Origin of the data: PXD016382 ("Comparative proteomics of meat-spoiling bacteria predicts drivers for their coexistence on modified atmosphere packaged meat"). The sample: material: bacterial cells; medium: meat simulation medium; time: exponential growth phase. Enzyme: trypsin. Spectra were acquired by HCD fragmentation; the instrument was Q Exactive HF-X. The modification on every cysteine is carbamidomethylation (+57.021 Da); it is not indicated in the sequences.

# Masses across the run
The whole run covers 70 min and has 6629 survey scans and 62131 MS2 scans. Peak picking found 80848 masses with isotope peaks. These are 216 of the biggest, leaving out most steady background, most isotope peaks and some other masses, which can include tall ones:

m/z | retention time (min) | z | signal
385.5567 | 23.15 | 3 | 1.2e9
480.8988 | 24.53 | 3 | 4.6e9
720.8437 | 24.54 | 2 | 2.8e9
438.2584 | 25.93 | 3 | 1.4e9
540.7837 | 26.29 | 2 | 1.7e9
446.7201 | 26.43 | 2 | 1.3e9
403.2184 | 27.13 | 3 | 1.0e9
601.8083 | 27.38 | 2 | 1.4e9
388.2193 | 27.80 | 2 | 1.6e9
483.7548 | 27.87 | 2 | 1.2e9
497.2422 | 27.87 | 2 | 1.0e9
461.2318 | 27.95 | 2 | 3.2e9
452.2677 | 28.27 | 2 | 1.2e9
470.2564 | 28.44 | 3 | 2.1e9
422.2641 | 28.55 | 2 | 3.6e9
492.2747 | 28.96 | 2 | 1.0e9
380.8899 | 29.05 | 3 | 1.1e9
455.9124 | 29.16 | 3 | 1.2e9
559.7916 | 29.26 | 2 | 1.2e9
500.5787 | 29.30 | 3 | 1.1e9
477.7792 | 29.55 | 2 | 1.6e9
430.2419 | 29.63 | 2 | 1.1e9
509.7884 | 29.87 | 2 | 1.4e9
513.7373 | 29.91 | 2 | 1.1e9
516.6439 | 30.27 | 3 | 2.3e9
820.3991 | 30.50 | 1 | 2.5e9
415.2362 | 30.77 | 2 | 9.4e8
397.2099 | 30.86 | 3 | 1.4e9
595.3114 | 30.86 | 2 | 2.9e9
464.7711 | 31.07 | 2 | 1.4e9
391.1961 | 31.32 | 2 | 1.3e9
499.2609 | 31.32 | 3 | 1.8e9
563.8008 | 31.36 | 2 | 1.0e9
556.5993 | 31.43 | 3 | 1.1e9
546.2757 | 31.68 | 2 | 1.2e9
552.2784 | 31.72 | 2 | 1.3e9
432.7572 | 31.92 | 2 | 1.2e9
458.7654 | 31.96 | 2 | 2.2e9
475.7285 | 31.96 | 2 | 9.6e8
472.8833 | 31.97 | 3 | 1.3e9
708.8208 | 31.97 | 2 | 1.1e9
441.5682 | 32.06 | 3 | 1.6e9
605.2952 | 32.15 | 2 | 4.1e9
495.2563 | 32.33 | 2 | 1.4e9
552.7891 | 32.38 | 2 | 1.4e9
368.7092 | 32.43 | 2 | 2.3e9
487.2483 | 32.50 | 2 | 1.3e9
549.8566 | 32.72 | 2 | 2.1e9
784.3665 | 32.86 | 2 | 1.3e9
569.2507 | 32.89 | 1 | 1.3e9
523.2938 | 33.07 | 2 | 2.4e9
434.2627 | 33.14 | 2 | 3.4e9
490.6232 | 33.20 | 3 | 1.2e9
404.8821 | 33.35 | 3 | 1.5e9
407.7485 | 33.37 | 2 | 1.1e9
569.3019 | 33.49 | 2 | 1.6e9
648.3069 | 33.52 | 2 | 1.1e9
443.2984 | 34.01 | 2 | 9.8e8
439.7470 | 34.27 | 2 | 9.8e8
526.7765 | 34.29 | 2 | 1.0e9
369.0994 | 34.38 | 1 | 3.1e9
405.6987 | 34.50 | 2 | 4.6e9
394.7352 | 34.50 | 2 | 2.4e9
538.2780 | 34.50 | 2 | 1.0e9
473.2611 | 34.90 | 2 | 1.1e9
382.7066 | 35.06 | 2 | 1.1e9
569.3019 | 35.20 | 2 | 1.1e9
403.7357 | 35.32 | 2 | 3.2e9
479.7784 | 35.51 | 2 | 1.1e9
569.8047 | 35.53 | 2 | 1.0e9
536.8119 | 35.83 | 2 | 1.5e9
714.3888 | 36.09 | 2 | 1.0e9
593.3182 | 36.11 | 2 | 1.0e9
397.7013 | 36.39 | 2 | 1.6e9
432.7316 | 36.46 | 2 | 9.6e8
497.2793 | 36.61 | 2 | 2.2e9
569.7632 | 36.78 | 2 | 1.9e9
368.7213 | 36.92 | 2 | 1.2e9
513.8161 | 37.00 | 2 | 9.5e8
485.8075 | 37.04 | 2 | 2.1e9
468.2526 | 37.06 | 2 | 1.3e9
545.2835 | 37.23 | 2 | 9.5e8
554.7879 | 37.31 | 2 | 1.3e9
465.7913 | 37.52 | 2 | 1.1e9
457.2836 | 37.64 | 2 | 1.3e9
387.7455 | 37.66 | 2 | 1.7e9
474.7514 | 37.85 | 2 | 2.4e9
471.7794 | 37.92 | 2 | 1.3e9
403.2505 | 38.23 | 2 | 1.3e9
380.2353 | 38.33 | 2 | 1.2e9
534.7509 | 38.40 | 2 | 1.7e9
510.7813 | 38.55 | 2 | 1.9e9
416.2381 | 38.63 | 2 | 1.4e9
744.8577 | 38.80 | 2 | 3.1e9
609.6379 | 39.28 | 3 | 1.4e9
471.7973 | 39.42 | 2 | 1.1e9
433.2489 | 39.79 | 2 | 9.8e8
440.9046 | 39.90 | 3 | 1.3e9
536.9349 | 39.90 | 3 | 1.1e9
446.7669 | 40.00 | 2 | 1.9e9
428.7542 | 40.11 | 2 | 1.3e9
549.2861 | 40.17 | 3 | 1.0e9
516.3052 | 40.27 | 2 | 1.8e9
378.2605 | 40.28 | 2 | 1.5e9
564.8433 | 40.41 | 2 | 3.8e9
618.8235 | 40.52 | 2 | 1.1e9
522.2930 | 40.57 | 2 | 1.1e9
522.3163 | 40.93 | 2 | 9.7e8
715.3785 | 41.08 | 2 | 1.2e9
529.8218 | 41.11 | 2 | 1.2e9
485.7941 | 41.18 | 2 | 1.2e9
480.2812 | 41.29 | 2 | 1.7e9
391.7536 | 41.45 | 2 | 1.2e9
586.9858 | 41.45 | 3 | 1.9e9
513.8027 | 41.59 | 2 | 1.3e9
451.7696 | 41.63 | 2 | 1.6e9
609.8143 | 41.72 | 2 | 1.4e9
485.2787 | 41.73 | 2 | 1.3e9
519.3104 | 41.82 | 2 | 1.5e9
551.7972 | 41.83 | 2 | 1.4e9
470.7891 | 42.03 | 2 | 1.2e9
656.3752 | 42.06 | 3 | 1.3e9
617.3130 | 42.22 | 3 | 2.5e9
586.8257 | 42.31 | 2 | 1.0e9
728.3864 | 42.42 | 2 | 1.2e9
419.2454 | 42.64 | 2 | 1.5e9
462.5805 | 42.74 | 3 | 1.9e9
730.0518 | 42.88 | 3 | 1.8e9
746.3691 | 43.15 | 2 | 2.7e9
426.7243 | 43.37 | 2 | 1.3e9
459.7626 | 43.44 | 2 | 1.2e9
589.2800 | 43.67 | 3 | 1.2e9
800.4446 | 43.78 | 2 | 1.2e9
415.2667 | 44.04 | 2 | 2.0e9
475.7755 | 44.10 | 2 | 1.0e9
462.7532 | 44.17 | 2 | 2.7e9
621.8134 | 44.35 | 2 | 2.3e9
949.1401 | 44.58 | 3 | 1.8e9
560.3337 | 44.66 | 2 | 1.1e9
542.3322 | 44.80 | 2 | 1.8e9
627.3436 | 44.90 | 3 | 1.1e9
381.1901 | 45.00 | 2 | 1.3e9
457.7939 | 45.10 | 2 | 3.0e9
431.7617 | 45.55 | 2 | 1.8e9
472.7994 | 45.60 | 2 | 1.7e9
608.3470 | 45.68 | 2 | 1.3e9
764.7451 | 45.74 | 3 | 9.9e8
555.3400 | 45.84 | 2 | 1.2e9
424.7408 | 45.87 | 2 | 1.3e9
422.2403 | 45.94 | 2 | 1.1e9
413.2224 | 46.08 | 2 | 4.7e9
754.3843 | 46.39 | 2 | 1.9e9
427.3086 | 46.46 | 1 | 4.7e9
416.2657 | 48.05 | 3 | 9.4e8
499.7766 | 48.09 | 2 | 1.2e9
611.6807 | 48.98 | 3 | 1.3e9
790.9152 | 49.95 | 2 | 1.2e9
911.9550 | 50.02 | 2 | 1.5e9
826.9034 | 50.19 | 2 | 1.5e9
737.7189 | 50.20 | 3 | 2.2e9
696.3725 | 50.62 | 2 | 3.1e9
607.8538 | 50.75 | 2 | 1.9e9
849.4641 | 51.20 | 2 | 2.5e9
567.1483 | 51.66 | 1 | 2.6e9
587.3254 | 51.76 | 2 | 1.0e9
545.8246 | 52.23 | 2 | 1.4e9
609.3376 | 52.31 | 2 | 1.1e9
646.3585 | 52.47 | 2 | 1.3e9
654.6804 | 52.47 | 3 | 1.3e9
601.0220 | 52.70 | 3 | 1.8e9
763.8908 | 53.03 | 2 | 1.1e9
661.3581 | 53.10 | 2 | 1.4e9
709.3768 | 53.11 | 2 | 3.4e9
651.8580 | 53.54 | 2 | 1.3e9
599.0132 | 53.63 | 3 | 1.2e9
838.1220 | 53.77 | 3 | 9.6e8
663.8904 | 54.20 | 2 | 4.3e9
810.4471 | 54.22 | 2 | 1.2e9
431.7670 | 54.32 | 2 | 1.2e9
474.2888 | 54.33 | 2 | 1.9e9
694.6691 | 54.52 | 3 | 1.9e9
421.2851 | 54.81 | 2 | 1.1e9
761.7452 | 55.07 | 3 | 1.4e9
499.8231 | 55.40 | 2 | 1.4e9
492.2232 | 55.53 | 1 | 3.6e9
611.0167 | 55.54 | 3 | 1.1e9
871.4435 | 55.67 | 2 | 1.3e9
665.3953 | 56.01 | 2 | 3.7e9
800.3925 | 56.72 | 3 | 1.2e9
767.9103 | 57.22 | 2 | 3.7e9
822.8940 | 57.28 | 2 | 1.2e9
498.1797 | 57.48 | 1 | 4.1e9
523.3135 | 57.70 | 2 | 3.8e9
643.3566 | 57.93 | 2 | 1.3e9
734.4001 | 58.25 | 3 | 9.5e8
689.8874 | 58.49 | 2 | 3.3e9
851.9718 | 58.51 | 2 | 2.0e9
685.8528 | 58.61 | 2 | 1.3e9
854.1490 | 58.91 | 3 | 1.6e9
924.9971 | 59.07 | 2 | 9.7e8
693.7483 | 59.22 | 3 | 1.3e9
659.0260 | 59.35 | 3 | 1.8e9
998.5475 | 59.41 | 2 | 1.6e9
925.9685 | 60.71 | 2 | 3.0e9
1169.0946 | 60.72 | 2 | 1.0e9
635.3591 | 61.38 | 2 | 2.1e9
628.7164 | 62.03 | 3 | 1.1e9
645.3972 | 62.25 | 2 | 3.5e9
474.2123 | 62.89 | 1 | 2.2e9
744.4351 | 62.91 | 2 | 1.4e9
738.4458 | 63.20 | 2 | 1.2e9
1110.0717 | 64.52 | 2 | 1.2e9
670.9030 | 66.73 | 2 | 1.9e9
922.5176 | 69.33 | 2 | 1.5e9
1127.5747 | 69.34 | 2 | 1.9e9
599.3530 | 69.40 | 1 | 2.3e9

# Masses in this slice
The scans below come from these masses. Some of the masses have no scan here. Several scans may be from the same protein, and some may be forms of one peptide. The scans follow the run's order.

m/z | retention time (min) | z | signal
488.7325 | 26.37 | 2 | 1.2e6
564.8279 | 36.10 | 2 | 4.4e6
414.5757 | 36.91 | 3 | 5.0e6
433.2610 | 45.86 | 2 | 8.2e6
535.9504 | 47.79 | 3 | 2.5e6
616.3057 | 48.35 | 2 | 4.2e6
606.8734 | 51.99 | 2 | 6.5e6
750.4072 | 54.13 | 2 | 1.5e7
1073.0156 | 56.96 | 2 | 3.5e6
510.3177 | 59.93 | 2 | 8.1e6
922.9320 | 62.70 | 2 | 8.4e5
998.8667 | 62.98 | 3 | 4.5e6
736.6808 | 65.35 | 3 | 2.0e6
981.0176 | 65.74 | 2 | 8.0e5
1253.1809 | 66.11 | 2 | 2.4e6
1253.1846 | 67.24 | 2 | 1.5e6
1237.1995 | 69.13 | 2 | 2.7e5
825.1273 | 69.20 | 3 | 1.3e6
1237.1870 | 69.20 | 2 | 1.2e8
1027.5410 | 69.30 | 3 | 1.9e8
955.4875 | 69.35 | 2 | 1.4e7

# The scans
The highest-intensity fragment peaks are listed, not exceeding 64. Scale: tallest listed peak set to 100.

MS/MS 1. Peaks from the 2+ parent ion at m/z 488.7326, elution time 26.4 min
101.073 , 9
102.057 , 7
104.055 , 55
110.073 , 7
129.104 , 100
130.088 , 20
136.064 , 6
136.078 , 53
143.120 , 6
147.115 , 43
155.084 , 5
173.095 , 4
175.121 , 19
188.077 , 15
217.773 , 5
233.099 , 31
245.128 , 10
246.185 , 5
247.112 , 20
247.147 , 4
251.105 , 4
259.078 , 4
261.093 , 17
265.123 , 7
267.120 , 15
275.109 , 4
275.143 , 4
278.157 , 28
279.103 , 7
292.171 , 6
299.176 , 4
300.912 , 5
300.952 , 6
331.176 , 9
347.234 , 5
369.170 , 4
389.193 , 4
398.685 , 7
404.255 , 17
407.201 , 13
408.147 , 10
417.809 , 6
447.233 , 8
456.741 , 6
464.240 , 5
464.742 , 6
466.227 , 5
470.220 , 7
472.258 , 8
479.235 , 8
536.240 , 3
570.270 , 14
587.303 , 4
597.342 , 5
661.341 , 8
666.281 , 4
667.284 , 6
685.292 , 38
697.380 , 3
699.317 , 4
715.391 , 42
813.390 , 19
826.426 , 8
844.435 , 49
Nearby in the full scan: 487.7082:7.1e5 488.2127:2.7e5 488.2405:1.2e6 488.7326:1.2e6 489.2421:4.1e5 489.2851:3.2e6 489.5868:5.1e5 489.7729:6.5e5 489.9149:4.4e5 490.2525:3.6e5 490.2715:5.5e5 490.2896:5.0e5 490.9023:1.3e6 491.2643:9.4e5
Rank 1: unidentified

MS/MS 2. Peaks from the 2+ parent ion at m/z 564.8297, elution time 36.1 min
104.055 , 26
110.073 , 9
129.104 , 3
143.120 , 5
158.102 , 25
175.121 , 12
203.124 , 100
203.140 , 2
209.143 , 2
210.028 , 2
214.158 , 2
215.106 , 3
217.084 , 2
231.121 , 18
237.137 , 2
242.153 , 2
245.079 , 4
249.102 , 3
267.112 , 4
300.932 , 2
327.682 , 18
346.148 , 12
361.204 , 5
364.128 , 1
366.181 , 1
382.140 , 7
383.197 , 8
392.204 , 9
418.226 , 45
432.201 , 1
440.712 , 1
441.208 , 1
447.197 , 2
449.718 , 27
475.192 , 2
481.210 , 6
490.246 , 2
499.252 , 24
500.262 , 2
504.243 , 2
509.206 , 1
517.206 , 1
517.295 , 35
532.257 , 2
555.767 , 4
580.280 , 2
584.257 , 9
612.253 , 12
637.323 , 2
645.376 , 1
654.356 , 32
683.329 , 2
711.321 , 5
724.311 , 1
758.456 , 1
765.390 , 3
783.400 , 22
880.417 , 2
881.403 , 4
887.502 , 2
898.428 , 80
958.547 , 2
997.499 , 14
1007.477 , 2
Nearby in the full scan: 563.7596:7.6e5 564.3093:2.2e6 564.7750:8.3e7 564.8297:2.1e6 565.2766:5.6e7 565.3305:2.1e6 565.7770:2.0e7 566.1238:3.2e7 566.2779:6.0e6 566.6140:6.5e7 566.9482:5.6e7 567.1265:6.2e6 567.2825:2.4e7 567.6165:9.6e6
Rank 1: no reliable match

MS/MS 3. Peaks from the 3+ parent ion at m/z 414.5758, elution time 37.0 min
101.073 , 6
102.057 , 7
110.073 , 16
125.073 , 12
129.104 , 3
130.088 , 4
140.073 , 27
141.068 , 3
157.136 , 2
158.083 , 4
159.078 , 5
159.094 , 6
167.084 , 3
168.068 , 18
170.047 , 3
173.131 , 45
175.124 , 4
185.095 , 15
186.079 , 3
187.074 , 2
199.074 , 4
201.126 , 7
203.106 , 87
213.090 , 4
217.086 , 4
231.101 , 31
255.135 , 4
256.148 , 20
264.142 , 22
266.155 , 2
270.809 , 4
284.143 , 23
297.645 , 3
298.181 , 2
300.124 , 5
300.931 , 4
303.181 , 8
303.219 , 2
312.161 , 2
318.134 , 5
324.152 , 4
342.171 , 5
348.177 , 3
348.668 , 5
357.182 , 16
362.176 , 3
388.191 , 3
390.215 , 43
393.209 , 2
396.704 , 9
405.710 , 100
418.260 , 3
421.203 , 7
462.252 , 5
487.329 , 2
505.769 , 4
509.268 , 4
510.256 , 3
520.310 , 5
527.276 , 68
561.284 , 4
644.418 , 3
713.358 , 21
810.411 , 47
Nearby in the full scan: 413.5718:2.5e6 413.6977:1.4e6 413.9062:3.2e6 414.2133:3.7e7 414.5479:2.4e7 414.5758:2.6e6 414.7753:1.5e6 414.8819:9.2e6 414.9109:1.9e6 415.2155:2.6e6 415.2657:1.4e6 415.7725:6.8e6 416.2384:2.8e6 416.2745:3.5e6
Rank 1: TTNGVLPLDRR
Confidence: 60%
Close rivals: anything else (prob. 40%)
From: 4-diphosphocytidyl-2-C-methyl-D-erythritol kinase (ispE, A0AAW9JT63), if the peptide is right
Marked peaks: 203.106 -> b2, 185.095 -> b2-H2O, 300.124 -> b3-NH3, 520.310 -> y9++

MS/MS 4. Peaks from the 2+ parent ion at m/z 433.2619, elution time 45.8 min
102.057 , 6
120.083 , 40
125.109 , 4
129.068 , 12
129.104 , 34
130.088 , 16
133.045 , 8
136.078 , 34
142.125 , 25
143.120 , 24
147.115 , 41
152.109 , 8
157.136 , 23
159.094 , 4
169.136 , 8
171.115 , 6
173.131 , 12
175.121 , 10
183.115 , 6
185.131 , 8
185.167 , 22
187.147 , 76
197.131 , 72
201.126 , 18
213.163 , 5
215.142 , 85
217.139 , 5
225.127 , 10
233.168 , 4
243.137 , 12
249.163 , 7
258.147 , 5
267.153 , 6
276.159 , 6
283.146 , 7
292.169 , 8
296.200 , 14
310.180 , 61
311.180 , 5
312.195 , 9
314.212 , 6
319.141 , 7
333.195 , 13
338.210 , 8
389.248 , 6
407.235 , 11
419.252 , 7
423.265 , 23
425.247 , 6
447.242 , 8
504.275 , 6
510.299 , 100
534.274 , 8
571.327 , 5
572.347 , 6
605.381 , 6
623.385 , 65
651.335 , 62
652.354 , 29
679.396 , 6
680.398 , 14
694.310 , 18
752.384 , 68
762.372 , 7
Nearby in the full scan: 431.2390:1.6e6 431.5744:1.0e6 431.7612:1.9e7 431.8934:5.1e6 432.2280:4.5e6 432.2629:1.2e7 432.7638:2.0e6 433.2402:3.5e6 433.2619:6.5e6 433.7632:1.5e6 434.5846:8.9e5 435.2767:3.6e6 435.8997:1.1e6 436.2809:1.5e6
Rank 1: EILSLYK
Confidence: 90%
From: LLM class flavin-dependent oxidoreductase (RAK27_13530, A0AAW9JVS1)
Marked peaks: 510.299 -> y4, 215.142 -> a2, 623.385 -> y5, 310.180 -> y2, 147.115 -> y1, 129.104 -> y1-H2O, 136.078 -> imm. Y, 423.265 -> y3, 130.088 -> y1-NH3, 296.200 -> internal-ILS-H2O, 243.137 -> b2, 225.127 -> b2-H2O, 312.195 -> y5++, 338.210 -> b3-H2O, 292.169 -> y2-H2O, 425.247 -> b4-H2O, 102.057 -> a1, 314.212 -> internal-ILS

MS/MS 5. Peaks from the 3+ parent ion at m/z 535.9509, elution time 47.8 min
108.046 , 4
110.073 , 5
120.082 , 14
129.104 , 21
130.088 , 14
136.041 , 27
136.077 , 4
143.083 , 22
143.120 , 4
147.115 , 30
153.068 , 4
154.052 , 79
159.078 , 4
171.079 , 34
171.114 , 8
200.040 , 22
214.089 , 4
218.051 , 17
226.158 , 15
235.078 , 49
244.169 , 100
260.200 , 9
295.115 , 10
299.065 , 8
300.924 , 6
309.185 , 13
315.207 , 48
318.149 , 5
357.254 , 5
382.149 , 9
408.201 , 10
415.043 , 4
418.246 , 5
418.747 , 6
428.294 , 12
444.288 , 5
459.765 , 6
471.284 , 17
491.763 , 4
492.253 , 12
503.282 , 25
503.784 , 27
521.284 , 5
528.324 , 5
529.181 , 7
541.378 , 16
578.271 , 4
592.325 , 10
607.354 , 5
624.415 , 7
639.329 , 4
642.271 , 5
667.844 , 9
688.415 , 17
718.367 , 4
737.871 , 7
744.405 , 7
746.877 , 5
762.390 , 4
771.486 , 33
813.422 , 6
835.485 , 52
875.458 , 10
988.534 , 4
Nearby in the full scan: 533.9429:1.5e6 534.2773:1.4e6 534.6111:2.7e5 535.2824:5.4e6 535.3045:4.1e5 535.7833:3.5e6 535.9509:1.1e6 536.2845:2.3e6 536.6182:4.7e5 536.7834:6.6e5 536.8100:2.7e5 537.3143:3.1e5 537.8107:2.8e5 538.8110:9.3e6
Rank 1: LGTGGTMIMHYSPLK
Confidence: 99%
From: LLM class flavin-dependent oxidoreductase (RAK27_13530, A0AAW9JVS1)
Marked peaks: 244.169 -> a3, 147.115 -> y1, 129.104 -> y1-H2O, 130.088 -> y1-NH3, 875.458 -> y7, 667.844 -> y12++, 260.200 -> y2, 171.114 -> b2, 744.405 -> y6, 737.871 -> y14-H2O++, 746.877 -> y14++, 444.288 -> y4, 357.254 -> y3, 110.073 -> imm. H, 607.354 -> y5, 639.329 -> y11++, 988.534 -> y8, 718.367 -> y13++, 143.120 -> a2, 136.077 -> imm. Y
Likely co-fragmented peptide: SM(+15.99)FM(+15.99)LLAPK [z=2] - 235.078 -> b2, 315.207 -> y3, 382.149 -> b3, 428.294 -> y4, 529.181 -> b4, 541.378 -> y5, 642.271 -> b5, 688.415 -> y6, 835.485 -> y7

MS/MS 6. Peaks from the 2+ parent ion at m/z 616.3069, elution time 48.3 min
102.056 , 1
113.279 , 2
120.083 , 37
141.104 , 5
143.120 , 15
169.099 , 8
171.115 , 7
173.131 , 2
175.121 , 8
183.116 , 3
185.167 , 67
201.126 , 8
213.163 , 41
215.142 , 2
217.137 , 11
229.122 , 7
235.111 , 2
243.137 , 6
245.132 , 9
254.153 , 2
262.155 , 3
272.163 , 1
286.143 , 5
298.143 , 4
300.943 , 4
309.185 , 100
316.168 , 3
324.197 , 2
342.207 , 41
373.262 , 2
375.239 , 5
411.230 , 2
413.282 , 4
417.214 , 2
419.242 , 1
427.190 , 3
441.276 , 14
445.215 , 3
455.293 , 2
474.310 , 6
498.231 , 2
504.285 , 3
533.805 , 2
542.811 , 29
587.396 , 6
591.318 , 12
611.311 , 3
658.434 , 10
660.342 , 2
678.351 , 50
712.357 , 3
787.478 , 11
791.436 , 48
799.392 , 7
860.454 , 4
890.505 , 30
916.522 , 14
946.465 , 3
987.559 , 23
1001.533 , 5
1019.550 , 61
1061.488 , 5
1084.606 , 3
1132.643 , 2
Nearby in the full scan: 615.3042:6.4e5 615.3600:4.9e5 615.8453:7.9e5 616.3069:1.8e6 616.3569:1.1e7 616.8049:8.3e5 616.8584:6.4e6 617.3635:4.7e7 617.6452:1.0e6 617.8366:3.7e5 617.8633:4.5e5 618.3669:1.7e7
Rank 1: GLDFSTSTFEK
Confidence: 45%
Close rivals: anything else (prob. 55%)
From: Pentapeptide repeat-containing protein (RAK27_06300, A0AAW9JRW8), if the peptide is right
Marked peaks: 120.083 -> imm. F, 143.120 -> a2, 799.392 -> y7, 171.115 -> b2, 1061.488 -> y9, 286.143 -> b3, 712.357 -> y6, 611.311 -> y5, 946.465 -> y8, 102.056 -> imm. E

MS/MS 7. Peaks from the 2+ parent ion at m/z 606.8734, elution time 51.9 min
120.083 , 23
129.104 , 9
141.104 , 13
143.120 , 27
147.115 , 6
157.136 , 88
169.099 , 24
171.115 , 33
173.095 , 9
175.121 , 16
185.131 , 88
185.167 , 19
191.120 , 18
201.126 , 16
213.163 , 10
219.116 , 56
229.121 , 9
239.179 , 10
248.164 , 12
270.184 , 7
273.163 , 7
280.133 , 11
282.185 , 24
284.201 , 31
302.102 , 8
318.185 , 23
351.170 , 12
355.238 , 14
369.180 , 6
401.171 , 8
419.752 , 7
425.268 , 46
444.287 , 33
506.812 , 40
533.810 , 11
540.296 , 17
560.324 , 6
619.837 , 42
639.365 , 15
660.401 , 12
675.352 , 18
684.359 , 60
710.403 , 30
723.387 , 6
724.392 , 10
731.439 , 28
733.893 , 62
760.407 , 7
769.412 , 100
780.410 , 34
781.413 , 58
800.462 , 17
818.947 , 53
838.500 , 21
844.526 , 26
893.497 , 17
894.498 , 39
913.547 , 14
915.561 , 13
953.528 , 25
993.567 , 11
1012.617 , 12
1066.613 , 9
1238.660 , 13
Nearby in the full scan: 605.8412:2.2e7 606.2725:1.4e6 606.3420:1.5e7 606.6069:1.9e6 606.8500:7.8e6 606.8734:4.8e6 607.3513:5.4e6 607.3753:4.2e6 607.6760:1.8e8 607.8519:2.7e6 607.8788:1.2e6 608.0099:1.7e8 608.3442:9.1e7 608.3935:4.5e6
Rank 1: LSVLDQIPVTK
Confidence: 90%
From: LLM class flavin-dependent oxidoreductase (RAK27_13530, A0AAW9JVS1)
Marked peaks: 506.812 -> y9++, 444.287 -> y4, 282.185 -> b3-H2O, 800.462 -> y7, 201.126 -> b2, 913.547 -> y8, 248.164 -> y2, 1012.617 -> y9, 129.104 -> y1-H2O, 270.184 -> y5-H2O++, 147.115 -> y1
Likely co-fragmented peptide: ALVAVEGDIDKAVDHLR [z=3] - 175.121 -> y1, 185.131 -> b2, 284.201 -> b3, 355.238 -> b4, 425.268 -> y3, 540.296 -> y4, 639.365 -> y5, 710.403 -> y6, 838.500 -> y7, 953.528 -> y8, 1066.613 -> y9, 1238.660 -> y11

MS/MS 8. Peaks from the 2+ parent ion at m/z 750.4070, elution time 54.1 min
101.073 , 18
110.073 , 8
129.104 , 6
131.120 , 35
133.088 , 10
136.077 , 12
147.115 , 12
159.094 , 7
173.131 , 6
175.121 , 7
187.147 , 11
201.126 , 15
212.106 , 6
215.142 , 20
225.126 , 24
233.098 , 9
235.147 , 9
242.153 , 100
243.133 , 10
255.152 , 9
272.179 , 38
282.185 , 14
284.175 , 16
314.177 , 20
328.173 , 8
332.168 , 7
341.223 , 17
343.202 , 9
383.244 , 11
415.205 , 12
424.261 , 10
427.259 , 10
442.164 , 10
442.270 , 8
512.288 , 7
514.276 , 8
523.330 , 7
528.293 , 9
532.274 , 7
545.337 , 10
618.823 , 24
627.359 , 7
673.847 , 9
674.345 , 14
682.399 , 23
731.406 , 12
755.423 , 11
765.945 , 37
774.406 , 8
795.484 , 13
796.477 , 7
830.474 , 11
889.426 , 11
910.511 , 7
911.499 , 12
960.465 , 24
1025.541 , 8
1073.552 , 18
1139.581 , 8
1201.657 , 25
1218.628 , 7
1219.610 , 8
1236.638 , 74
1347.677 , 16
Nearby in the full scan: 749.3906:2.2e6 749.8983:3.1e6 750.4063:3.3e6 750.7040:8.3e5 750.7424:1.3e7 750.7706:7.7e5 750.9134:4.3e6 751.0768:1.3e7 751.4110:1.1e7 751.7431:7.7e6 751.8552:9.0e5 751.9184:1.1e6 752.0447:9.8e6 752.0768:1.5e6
Rank 1: ELALLADELGYHR
Confidence: 99%
From: LLM class flavin-dependent oxidoreductase (RAK27_13530, A0AAW9JVS1)
Marked peaks: 225.126 -> b2-H2O, 960.465 -> y8, 314.177 -> b3, 215.142 -> a2, 1073.552 -> y9, 136.077 -> imm. Y, 889.426 -> y7, 243.133 -> b2, 427.259 -> b4, 110.073 -> imm. H, 774.406 -> y6, 532.274 -> y4, 175.121 -> y1
Likely co-fragmented peptide: LQVTVMTIQPNDDIGLEVHK [z=3] - 147.115 -> y1, 242.153 -> b2, 284.175 -> y2, 341.223 -> b3, 383.244 -> y3, 442.270 -> b4, 512.288 -> y4, 682.399 -> y6, 795.484 -> y7, 910.511 -> y8, 1025.541 -> y9, 1139.581 -> y10, 1236.638 -> y11

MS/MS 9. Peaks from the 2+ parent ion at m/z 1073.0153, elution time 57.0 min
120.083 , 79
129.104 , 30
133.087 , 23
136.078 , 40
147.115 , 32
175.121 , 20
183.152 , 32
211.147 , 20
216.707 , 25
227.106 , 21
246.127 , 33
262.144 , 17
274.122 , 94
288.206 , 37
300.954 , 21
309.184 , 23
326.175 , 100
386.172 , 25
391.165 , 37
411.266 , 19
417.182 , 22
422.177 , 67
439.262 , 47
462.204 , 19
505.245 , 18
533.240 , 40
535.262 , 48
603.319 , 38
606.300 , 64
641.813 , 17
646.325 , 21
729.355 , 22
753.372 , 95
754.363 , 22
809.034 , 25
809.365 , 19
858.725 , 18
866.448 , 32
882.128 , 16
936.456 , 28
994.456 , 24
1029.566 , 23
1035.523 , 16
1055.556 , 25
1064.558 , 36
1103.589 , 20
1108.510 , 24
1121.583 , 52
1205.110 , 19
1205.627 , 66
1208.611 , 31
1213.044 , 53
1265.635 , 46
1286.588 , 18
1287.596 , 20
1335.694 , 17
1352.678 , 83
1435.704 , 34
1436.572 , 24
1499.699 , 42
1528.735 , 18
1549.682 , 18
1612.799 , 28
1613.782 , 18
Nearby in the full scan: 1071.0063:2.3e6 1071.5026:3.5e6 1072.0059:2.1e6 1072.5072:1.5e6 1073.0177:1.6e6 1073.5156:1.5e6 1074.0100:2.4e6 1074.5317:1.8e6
Rank 1: FGADAALM(+15.99)SGSGPTIFALCDK
Confidence: 99%
From: 4-diphosphocytidyl-2-C-methyl-D-erythritol kinase (ispE, A0AAW9JT63)
Marked peaks: 753.372 -> y6, 1352.678 -> y13, 120.083 -> imm. F, 422.177 -> y3, 606.300 -> y5, 1121.583 -> y10, 535.262 -> y4, 1265.635 -> y12, 1499.699 -> y14, 533.240 -> b6, 391.165 -> b4, 1064.558 -> y9, 1435.704 -> y14-CH4SO, 147.115 -> y1, 866.448 -> y7, 1208.611 -> y11, 129.104 -> y1-H2O, 1612.799 -> y15, 646.325 -> b7, 1103.589 -> y10-H2O, 462.204 -> b5, 505.245 -> a6, 262.144 -> y2

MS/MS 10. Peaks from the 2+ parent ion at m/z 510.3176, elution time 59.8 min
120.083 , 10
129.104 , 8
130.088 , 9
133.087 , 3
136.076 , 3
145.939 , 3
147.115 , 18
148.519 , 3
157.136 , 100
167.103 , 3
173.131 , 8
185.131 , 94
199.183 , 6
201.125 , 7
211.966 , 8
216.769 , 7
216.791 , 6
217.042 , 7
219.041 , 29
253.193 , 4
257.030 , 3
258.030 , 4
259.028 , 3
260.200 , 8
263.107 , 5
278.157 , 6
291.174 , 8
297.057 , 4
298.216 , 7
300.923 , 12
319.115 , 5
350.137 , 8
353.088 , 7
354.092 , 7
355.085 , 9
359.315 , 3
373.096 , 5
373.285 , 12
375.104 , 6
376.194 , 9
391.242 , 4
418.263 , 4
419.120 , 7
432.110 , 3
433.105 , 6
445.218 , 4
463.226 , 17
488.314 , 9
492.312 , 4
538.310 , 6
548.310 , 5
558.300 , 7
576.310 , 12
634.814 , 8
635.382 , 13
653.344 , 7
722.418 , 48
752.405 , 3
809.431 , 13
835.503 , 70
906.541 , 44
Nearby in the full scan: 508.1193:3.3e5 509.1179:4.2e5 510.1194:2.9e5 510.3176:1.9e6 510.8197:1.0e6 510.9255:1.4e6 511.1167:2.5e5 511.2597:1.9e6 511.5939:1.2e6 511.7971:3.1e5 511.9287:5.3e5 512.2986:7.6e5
Rank 1: IALSFDLLK
Confidence: 99%
From: Pentapeptide repeat-containing protein (RAK27_06300, A0AAW9JRW8)
Marked peaks: 157.136 -> a2, 185.131 -> b2, 835.503 -> y7, 722.418 -> y6, 906.541 -> y8, 147.115 -> y1, 463.226 -> internal-LSFD, 635.382 -> y5, 373.285 -> y3, 120.083 -> imm. F, 130.088 -> y1-NH3, 376.194 -> internal-FDL, 488.314 -> y4, 350.137 -> internal-SFD, 260.200 -> y2, 129.104 -> y1-H2O, 173.131 -> internal-LS-CO, 201.125 -> internal-LS, 298.216 -> b3, 263.107 -> internal-FD

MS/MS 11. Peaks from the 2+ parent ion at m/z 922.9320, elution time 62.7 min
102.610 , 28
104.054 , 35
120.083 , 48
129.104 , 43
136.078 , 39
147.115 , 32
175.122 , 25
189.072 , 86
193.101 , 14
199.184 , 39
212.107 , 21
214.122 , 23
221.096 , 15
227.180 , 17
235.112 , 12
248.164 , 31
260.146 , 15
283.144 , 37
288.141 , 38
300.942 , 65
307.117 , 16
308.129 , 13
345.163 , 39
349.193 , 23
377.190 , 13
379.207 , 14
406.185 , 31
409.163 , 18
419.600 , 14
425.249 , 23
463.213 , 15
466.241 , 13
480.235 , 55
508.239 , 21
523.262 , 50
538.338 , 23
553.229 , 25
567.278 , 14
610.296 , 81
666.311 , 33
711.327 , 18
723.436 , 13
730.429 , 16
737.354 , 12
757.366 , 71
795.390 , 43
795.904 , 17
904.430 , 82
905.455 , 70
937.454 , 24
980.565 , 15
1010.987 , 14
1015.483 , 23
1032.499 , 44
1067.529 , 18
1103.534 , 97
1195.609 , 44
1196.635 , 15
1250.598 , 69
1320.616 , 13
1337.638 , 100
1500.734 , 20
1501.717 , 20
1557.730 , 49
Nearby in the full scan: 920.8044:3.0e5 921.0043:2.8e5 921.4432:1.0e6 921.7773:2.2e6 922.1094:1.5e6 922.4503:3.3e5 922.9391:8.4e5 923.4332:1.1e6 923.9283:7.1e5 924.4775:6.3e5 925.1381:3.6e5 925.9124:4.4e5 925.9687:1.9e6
Rank 1: MGVGYSFAQFFSGSMTK
Confidence: 99%
From: LLM class flavin-dependent oxidoreductase (RAK27_13530, A0AAW9JVS1)
Marked peaks: 1337.638 -> y12, 1103.534 -> y10, 189.072 -> b2, 904.430 -> y8, 610.296 -> y6, 757.366 -> y7, 1250.598 -> y11, 523.262 -> y5, 1557.730 -> y14, 120.083 -> imm. F, 1032.499 -> y9, 129.104 -> y1-H2O, 136.078 -> imm. Y, 345.163 -> b4, 288.141 -> b3, 104.054 -> imm. M, 147.115 -> y1, 248.164 -> y2, 214.122 -> internal-GVG, 508.239 -> y9-NH3++, 260.146 -> a3, 221.096 -> internal-GY, 379.207 -> y3, 193.101 -> internal-GY-CO, 308.129 -> internal-GYS, 377.190 -> internal-GVGY, 1320.616 -> y12-NH3, 466.241 -> y4, 235.112 -> internal-SF

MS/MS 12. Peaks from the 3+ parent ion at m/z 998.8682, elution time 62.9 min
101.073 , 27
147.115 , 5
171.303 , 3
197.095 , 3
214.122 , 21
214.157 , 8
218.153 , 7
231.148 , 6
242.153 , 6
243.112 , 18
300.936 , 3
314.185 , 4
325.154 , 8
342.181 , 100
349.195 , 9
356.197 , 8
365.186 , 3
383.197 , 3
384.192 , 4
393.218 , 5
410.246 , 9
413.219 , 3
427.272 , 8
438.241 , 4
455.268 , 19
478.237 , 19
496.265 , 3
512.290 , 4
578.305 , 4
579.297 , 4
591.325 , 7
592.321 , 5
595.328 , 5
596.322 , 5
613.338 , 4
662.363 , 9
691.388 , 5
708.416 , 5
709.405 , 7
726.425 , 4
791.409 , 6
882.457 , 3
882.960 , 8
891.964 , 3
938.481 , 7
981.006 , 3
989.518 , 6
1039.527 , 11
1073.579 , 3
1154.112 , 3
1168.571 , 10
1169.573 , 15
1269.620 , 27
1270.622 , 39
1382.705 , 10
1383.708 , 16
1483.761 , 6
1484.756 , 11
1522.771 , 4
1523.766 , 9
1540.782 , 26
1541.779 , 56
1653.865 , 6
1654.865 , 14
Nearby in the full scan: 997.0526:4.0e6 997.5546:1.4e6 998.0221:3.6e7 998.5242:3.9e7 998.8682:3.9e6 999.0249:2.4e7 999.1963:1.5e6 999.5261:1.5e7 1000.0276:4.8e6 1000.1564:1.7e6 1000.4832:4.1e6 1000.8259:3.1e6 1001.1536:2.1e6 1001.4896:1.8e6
Rank 1: VGVSTGSVFSVLSFDTVTHPDTAGMVAAIK as its M+1 isotope
Confidence: 45%
Close rivals: anything else (prob. 55%)
From: 4-diphosphocytidyl-2-C-methyl-D-erythritol kinase (ispE, A0AAW9JT63), if the peptide is right
Marked peaks: 147.115 -> y1, 1073.579 -> y11

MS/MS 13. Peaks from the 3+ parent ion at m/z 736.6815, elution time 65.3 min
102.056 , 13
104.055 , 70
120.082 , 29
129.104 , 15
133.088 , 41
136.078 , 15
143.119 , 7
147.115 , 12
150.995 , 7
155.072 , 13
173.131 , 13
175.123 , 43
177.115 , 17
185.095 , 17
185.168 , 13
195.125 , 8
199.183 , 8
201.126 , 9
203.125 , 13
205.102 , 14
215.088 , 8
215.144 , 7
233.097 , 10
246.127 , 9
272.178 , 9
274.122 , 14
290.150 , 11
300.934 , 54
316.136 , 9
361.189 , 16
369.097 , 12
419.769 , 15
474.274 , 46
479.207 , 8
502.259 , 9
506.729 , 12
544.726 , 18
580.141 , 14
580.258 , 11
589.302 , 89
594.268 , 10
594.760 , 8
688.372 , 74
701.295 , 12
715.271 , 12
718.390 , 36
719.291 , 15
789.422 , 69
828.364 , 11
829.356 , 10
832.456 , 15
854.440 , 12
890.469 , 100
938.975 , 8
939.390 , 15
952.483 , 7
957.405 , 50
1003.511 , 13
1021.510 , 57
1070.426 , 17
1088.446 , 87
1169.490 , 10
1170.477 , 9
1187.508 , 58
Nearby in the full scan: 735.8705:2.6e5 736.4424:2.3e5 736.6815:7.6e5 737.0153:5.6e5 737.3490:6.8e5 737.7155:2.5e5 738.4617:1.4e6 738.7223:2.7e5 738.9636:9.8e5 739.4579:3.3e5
Rank 1: EDGFHELEMVMTTVDLADR
Confidence: 99%
From: 4-diphosphocytidyl-2-C-methyl-D-erythritol kinase (ispE, A0AAW9JT63)
Marked peaks: 890.469 -> y8, 589.302 -> y5, 1088.446 -> b9, 688.372 -> y6, 104.055 -> imm. M, 789.422 -> y7, 1187.508 -> b10, 1021.510 -> y9, 957.405 -> b8, 474.274 -> y4, 175.123 -> y1, 120.082 -> imm. F, 544.726 -> b9++, 1070.426 -> b9-H2O, 361.189 -> y3, 939.390 -> b8-H2O, 205.102 -> internal-MT-CO, 102.056 -> a1, 1003.511 -> y9-H2O, 173.131 -> internal-TV-CO, 701.295 -> b12-H2O++, 715.271 -> b6, 290.150 -> y2, 828.364 -> b7, 594.268 -> b10++, 233.097 -> internal-MT, 201.126 -> internal-TV, 502.259 -> y9-H2O++, 215.088 -> internal-MT-H2O, 479.207 -> b8++

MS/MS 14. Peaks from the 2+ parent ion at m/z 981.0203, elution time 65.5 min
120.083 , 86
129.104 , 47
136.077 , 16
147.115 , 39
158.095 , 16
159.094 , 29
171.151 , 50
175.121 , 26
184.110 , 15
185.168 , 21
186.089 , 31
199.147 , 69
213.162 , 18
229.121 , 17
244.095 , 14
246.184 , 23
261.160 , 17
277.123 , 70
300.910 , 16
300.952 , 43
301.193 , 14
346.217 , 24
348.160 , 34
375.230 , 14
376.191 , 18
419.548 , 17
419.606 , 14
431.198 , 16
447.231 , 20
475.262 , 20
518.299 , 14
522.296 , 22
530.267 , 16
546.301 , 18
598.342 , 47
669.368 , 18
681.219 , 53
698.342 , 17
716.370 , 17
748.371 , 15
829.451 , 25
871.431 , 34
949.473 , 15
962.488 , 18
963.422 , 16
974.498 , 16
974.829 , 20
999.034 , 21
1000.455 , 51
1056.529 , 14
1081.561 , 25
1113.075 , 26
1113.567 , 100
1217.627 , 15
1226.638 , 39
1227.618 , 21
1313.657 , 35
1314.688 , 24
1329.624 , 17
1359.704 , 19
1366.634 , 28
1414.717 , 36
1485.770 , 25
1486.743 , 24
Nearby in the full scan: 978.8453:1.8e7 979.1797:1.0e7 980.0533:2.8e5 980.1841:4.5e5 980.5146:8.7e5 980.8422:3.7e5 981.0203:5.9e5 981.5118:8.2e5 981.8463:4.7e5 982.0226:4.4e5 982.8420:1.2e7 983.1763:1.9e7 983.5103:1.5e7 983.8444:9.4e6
Rank 1: VVFEATSLIESDFFEVK as its M+1 isotope
Confidence: 99%
From: Pentapeptide repeat-containing protein (RAK27_06300, A0AAW9JRW8)
Marked peaks: 1113.567 -> y9, 120.083 -> imm. F, 277.123 -> internal-FE, 199.147 -> b2, 1000.455 -> y8, 171.151 -> a2, 129.104 -> y1-H2O, 1226.638 -> y10, 147.115 -> y1, 1414.717 -> y12, 1313.657 -> y11, 871.431 -> y7, 348.160 -> internal-FEA, 1485.770 -> y13, 829.451 -> b8-H2O, 346.217 -> b3, 246.184 -> y2, 522.296 -> y4, 447.231 -> internal-VFEA, 475.262 -> b4, 669.368 -> y5, 546.301 -> b5, 376.191 -> internal-VFE, 229.121 -> internal-EV, 716.370 -> b7-H2O, 375.230 -> y3

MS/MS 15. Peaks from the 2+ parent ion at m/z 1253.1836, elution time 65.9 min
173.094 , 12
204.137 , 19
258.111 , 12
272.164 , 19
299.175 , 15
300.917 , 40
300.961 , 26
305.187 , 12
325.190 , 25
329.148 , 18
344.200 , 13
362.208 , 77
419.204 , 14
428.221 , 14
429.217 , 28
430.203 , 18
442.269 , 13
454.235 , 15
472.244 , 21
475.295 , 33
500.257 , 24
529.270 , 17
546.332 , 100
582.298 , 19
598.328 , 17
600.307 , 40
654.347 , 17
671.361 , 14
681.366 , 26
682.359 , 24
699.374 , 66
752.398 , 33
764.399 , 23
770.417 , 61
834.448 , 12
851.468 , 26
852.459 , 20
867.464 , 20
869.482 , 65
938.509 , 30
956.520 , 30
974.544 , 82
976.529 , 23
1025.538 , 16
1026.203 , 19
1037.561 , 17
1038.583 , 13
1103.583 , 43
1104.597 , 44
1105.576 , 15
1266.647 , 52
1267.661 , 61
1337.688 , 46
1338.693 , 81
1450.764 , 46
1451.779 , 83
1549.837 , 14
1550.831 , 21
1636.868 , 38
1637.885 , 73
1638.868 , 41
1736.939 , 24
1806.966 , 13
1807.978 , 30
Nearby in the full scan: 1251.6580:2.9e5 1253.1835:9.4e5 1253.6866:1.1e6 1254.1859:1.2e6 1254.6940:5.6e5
Rank 1: GLTAEQVAVSVIAYEPIW(+31.99)AIGTGK
Confidence: 90%
From: Triosephosphate isomerase (tpiA, A0AAW9K5N2)
Marked peaks: 546.332 -> y6, 974.544 -> y9, 362.208 -> y4, 699.374 -> b7, 869.482 -> b9, 1267.661 -> y11 isotope, 770.417 -> b8, 1266.647 -> y11, 1450.764 -> y13, 1337.688 -> y12, 1104.597 -> y10 isotope, 1103.583 -> y10, 600.307 -> b6, 1636.868 -> y15, 475.295 -> y5, 752.398 -> b8-H2O, 938.509 -> b10-H2O, 956.520 -> b10, 429.217 -> internal-PIW(+31.99), 851.468 -> b9-H2O, 681.366 -> b7-H2O, 325.190 -> b4-H2O, 682.359 -> b7-NH3, 500.257 -> internal-PIW(+31.99)A, 764.399 -> y7, 1550.831 -> y14 isotope, 472.244 -> b5, 852.459 -> b9-NH3, 272.164 -> b3, 582.298 -> b6-H2O, 204.137 -> y2, 329.148 -> internal-AEQ, 1037.561 -> b11-H2O, 299.175 -> internal-QVA, 454.235 -> b5-H2O, 1549.837 -> y14, 428.221 -> internal-AEQV, 344.200 -> y4-H2O, 1806.966 -> y17, 173.094 -> internal-TA, 258.111 -> internal-EQ, 305.187 -> y3

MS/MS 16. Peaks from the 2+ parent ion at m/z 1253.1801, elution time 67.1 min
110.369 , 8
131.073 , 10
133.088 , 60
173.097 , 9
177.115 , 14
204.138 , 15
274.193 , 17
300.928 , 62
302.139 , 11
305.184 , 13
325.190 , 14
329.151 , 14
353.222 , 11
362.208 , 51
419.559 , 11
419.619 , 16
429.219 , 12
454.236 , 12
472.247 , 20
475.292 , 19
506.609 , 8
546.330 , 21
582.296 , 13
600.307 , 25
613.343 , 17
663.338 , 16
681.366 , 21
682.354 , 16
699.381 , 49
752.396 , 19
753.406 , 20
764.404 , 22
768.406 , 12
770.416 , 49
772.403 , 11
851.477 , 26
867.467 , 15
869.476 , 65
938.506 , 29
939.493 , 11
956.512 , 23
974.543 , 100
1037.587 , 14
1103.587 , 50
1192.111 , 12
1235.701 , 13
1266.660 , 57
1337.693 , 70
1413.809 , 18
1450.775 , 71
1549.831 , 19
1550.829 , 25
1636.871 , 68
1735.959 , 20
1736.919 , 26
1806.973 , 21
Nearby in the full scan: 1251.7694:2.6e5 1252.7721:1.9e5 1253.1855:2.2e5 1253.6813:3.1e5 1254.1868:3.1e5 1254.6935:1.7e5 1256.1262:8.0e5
Same precursor as scan 15. Recurring here: that scan's y9, y10, y11, y12, y13, y14, y15 and y17.
Rank 1: GLTAEQVAVSVIAYEPIW(+31.99)AIGTGK
Confidence: 90%
From: Triosephosphate isomerase (tpiA, A0AAW9K5N2)
Marked peaks: 974.543 -> y9, 1450.775 -> y13, 1337.693 -> y12, 1636.871 -> y15, 869.476 -> b9, 1266.660 -> y11, 362.208 -> y4, 1103.587 -> y10, 770.416 -> b8, 699.381 -> b7, 938.506 -> b10-H2O, 851.477 -> b9-H2O, 600.307 -> b6, 1550.829 -> y14 isotope, 956.512 -> b10, 764.404 -> y7, 1806.973 -> y17, 546.330 -> y6, 681.366 -> b7-H2O, 472.247 -> b5, 1735.959 -> y16, 1549.831 -> y14, 752.396 -> b8-H2O, 475.292 -> y5, 613.343 -> internal-PIW(+31.99)AI, 682.354 -> b7-NH3, 204.138 -> y2, 329.151 -> internal-AEQ, 1037.587 -> b11-H2O, 325.190 -> b4-H2O, 582.296 -> b6-H2O, 305.184 -> y3, 429.219 -> internal-PIW(+31.99), 454.236 -> b5-H2O, 302.139 -> internal-TAE, 939.493 -> b10-NH3

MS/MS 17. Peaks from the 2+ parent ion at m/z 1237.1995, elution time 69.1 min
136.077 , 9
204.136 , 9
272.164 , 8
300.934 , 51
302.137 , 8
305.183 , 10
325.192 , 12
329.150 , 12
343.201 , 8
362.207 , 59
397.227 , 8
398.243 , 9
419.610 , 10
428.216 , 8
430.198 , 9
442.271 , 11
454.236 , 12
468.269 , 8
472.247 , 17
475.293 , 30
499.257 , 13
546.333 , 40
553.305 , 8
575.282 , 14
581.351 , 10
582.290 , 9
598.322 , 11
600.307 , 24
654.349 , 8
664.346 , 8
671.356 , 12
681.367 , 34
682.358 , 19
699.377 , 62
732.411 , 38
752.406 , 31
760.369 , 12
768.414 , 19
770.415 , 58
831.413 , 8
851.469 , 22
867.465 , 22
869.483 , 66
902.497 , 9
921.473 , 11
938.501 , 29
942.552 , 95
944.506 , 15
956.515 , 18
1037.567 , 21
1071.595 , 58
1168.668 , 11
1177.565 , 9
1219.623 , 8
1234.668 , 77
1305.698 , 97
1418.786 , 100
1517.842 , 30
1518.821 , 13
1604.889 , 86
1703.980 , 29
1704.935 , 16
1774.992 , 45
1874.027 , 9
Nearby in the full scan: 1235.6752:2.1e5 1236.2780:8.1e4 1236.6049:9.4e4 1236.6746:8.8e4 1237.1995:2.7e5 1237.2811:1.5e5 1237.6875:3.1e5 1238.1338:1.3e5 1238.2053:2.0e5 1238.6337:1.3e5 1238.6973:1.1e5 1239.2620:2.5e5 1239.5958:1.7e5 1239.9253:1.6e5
Compared with scan 16, the neutral mass is about 31.96 Da lighter. Recurring here: scan 16's b8, b9, b10, y2, y3, y4, y5 and y6. Shifted by that mass: scan 16's y13 to 1418.786, y14 to 1517.842, y15 to 1604.889, y17 to 1774.992.
Rank 1: GLTAEQVAVSVIAYEPIWAIGTGK
Confidence: 90%
From: Triosephosphate isomerase (tpiA, A0AAW9K5N2)
Marked peaks: 1418.786 -> y13, 1305.698 -> y12, 942.552 -> y9, 1604.889 -> y15, 1234.668 -> y11, 869.483 -> b9, 699.377 -> b7, 362.207 -> y4, 1071.595 -> y10, 770.415 -> b8, 1774.992 -> y17, 546.333 -> y6, 732.411 -> y7, 681.367 -> b7-H2O, 752.406 -> b8-H2O, 1517.842 -> y14, 475.293 -> y5, 938.501 -> b10-H2O, 600.307 -> b6, 851.469 -> b9-H2O, 1037.567 -> b11-H2O, 956.515 -> b10, 472.247 -> b5, 325.192 -> b4-H2O, 329.150 -> internal-AEQ, 454.236 -> b5-H2O, 1168.668 -> b12, 305.183 -> y3, 581.351 -> internal-PIWAI, 398.243 -> internal-QVAV, 204.136 -> y2, 136.077 -> imm. Y, 582.290 -> b6-H2O, 430.198 -> internal-TAEQ, 302.137 -> internal-TAE, 272.164 -> b3, 343.201 -> b4, 397.227 -> internal-PIW, 428.216 -> internal-AEQV, 468.269 -> internal-PIWA

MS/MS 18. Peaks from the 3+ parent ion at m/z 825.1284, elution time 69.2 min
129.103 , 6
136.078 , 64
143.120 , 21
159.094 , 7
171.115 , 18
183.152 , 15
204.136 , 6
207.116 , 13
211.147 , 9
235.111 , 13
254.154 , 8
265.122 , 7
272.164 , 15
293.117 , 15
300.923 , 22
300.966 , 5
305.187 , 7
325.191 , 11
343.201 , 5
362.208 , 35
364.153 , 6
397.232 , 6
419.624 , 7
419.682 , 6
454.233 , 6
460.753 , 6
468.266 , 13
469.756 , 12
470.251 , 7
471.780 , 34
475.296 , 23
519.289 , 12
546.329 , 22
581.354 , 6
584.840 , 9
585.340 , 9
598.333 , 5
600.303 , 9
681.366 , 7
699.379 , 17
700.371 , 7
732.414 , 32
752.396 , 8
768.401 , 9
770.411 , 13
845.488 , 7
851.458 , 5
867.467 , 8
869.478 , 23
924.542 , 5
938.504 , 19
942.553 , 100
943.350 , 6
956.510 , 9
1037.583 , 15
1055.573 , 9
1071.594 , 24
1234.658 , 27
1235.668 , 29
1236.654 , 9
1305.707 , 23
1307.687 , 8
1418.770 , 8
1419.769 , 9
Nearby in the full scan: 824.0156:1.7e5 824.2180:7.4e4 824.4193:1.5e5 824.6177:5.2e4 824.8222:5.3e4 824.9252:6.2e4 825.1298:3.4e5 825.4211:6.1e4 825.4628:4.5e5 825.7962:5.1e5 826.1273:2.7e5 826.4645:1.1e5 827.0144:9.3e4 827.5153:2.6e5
The same neutral mass as scan 17, in a different charge state and at about the same time. Shared peaks include that scan's y5, y6, y7, y9, y10, y11, y12 and y13.
Rank 1: GLTAEQVAVSVIAYEPIWAIGTGK
Confidence: 99%
From: Triosephosphate isomerase (tpiA, A0AAW9K5N2)
Marked peaks: 942.553 -> y9, 136.078 -> imm. Y, 362.208 -> y4, 471.780 -> y9++, 732.414 -> y7, 1235.668 -> y11 isotope, 1234.658 -> y11, 1071.594 -> y10, 475.296 -> y5, 1305.707 -> y12, 869.478 -> b9, 546.329 -> y6, 143.120 -> a2, 938.504 -> b10-H2O, 171.115 -> b2, 699.379 -> b7, 1037.583 -> b11-H2O, 183.152 -> internal-PI-CO, 293.117 -> internal-YE, 272.164 -> b3, 468.266 -> internal-PIWA, 207.116 -> internal-AY-CO, 770.411 -> b8, 235.111 -> internal-AY, 325.191 -> b4-H2O, 211.147 -> internal-PI, 956.510 -> b10, 1419.769 -> y13 isotope, 600.303 -> b6, 1055.573 -> b11, 254.154 -> b3-H2O, 752.396 -> b8-H2O, 1418.770 -> y13, 845.488 -> y8, 159.094 -> imm. W, 681.366 -> b7-H2O, 265.122 -> internal-YE-CO, 305.187 -> y3, 581.354 -> internal-PIWAI, 364.153 -> internal-AYE, 204.136 -> y2, 454.233 -> b5-H2O, 129.103 -> y1-H2O, 343.201 -> b4, 924.542 -> y9-H2O, 851.458 -> b9-H2O

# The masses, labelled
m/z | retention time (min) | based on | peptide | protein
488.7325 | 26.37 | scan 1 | no label | -
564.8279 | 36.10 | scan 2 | no label | -
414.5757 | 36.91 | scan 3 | TTNGVLPLDRR (uncertain) | ispE, if the peptide is right
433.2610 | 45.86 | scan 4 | EILSLYK | LLM class flavin-dependent oxidoreductase (A0AAW9JVS1)
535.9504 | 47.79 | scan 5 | LGTGGTMIMHYSPLK | LLM class flavin-dependent oxidoreductase (A0AAW9JVS1)
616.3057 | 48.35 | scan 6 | GLDFSTSTFEK (only a guess) | Pentapeptide repeat-containing protein (A0AAW9JRW8), if the peptide is right
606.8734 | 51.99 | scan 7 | LSVLDQIPVTK | LLM class flavin-dependent oxidoreductase (A0AAW9JVS1)
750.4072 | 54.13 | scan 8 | ELALLADELGYHR | LLM class flavin-dependent oxidoreductase (A0AAW9JVS1)
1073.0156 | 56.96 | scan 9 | FGADAALM(+15.99)SGSGPTIFALCDK | ispE
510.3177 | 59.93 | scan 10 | IALSFDLLK | Pentapeptide repeat-containing protein (A0AAW9JRW8)
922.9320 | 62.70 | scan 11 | MGVGYSFAQFFSGSMTK | LLM class flavin-dependent oxidoreductase (A0AAW9JVS1)
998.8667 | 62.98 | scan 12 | VGVSTGSVFSVLSFDTVTHPDTAGMVAAIK as its M+1 isotope (only a guess) | ispE, if the peptide is right
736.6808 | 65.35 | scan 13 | EDGFHELEMVMTTVDLADR | ispE
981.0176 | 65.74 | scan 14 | VVFEATSLIESDFFEVK as its M+1 isotope | Pentapeptide repeat-containing protein (A0AAW9JRW8)
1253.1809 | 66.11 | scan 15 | GLTAEQVAVSVIAYEPIW(+31.99)AIGTGK | tpiA
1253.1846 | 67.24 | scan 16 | GLTAEQVAVSVIAYEPIW(+31.99)AIGTGK | tpiA
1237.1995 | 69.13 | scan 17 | GLTAEQVAVSVIAYEPIWAIGTGK | tpiA
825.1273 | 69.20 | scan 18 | GLTAEQVAVSVIAYEPIWAIGTGK | tpiA
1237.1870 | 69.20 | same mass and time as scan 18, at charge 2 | GLTAEQVAVSVIAYEPIWAIGTGK | tpiA
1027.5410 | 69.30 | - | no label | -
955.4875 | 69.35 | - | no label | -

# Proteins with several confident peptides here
- Scans 4, 5, 7, 8 and 11: 5 peptides of LLM class flavin-dependent oxidoreductase (RAK27_13530, A0AAW9JVS1). These scans cover residues 3-13, 26-38, 71-85 and 182-205 of its 330 residues.
- Scans 9 and 13: 2 peptides of 4-diphosphocytidyl-2-C-methyl-D-erythritol kinase (ispE, A0AAW9JT63). These scans cover residues 22-40 and 238-258 of its 283 residues. Scans 3 and 12 may belong here too.
- Scans 10 and 14: 2 peptides of Pentapeptide repeat-containing protein (RAK27_06300, A0AAW9JRW8). These scans cover residues 132-148 and 182-190 of its 211 residues. Scan 6 may belong here too.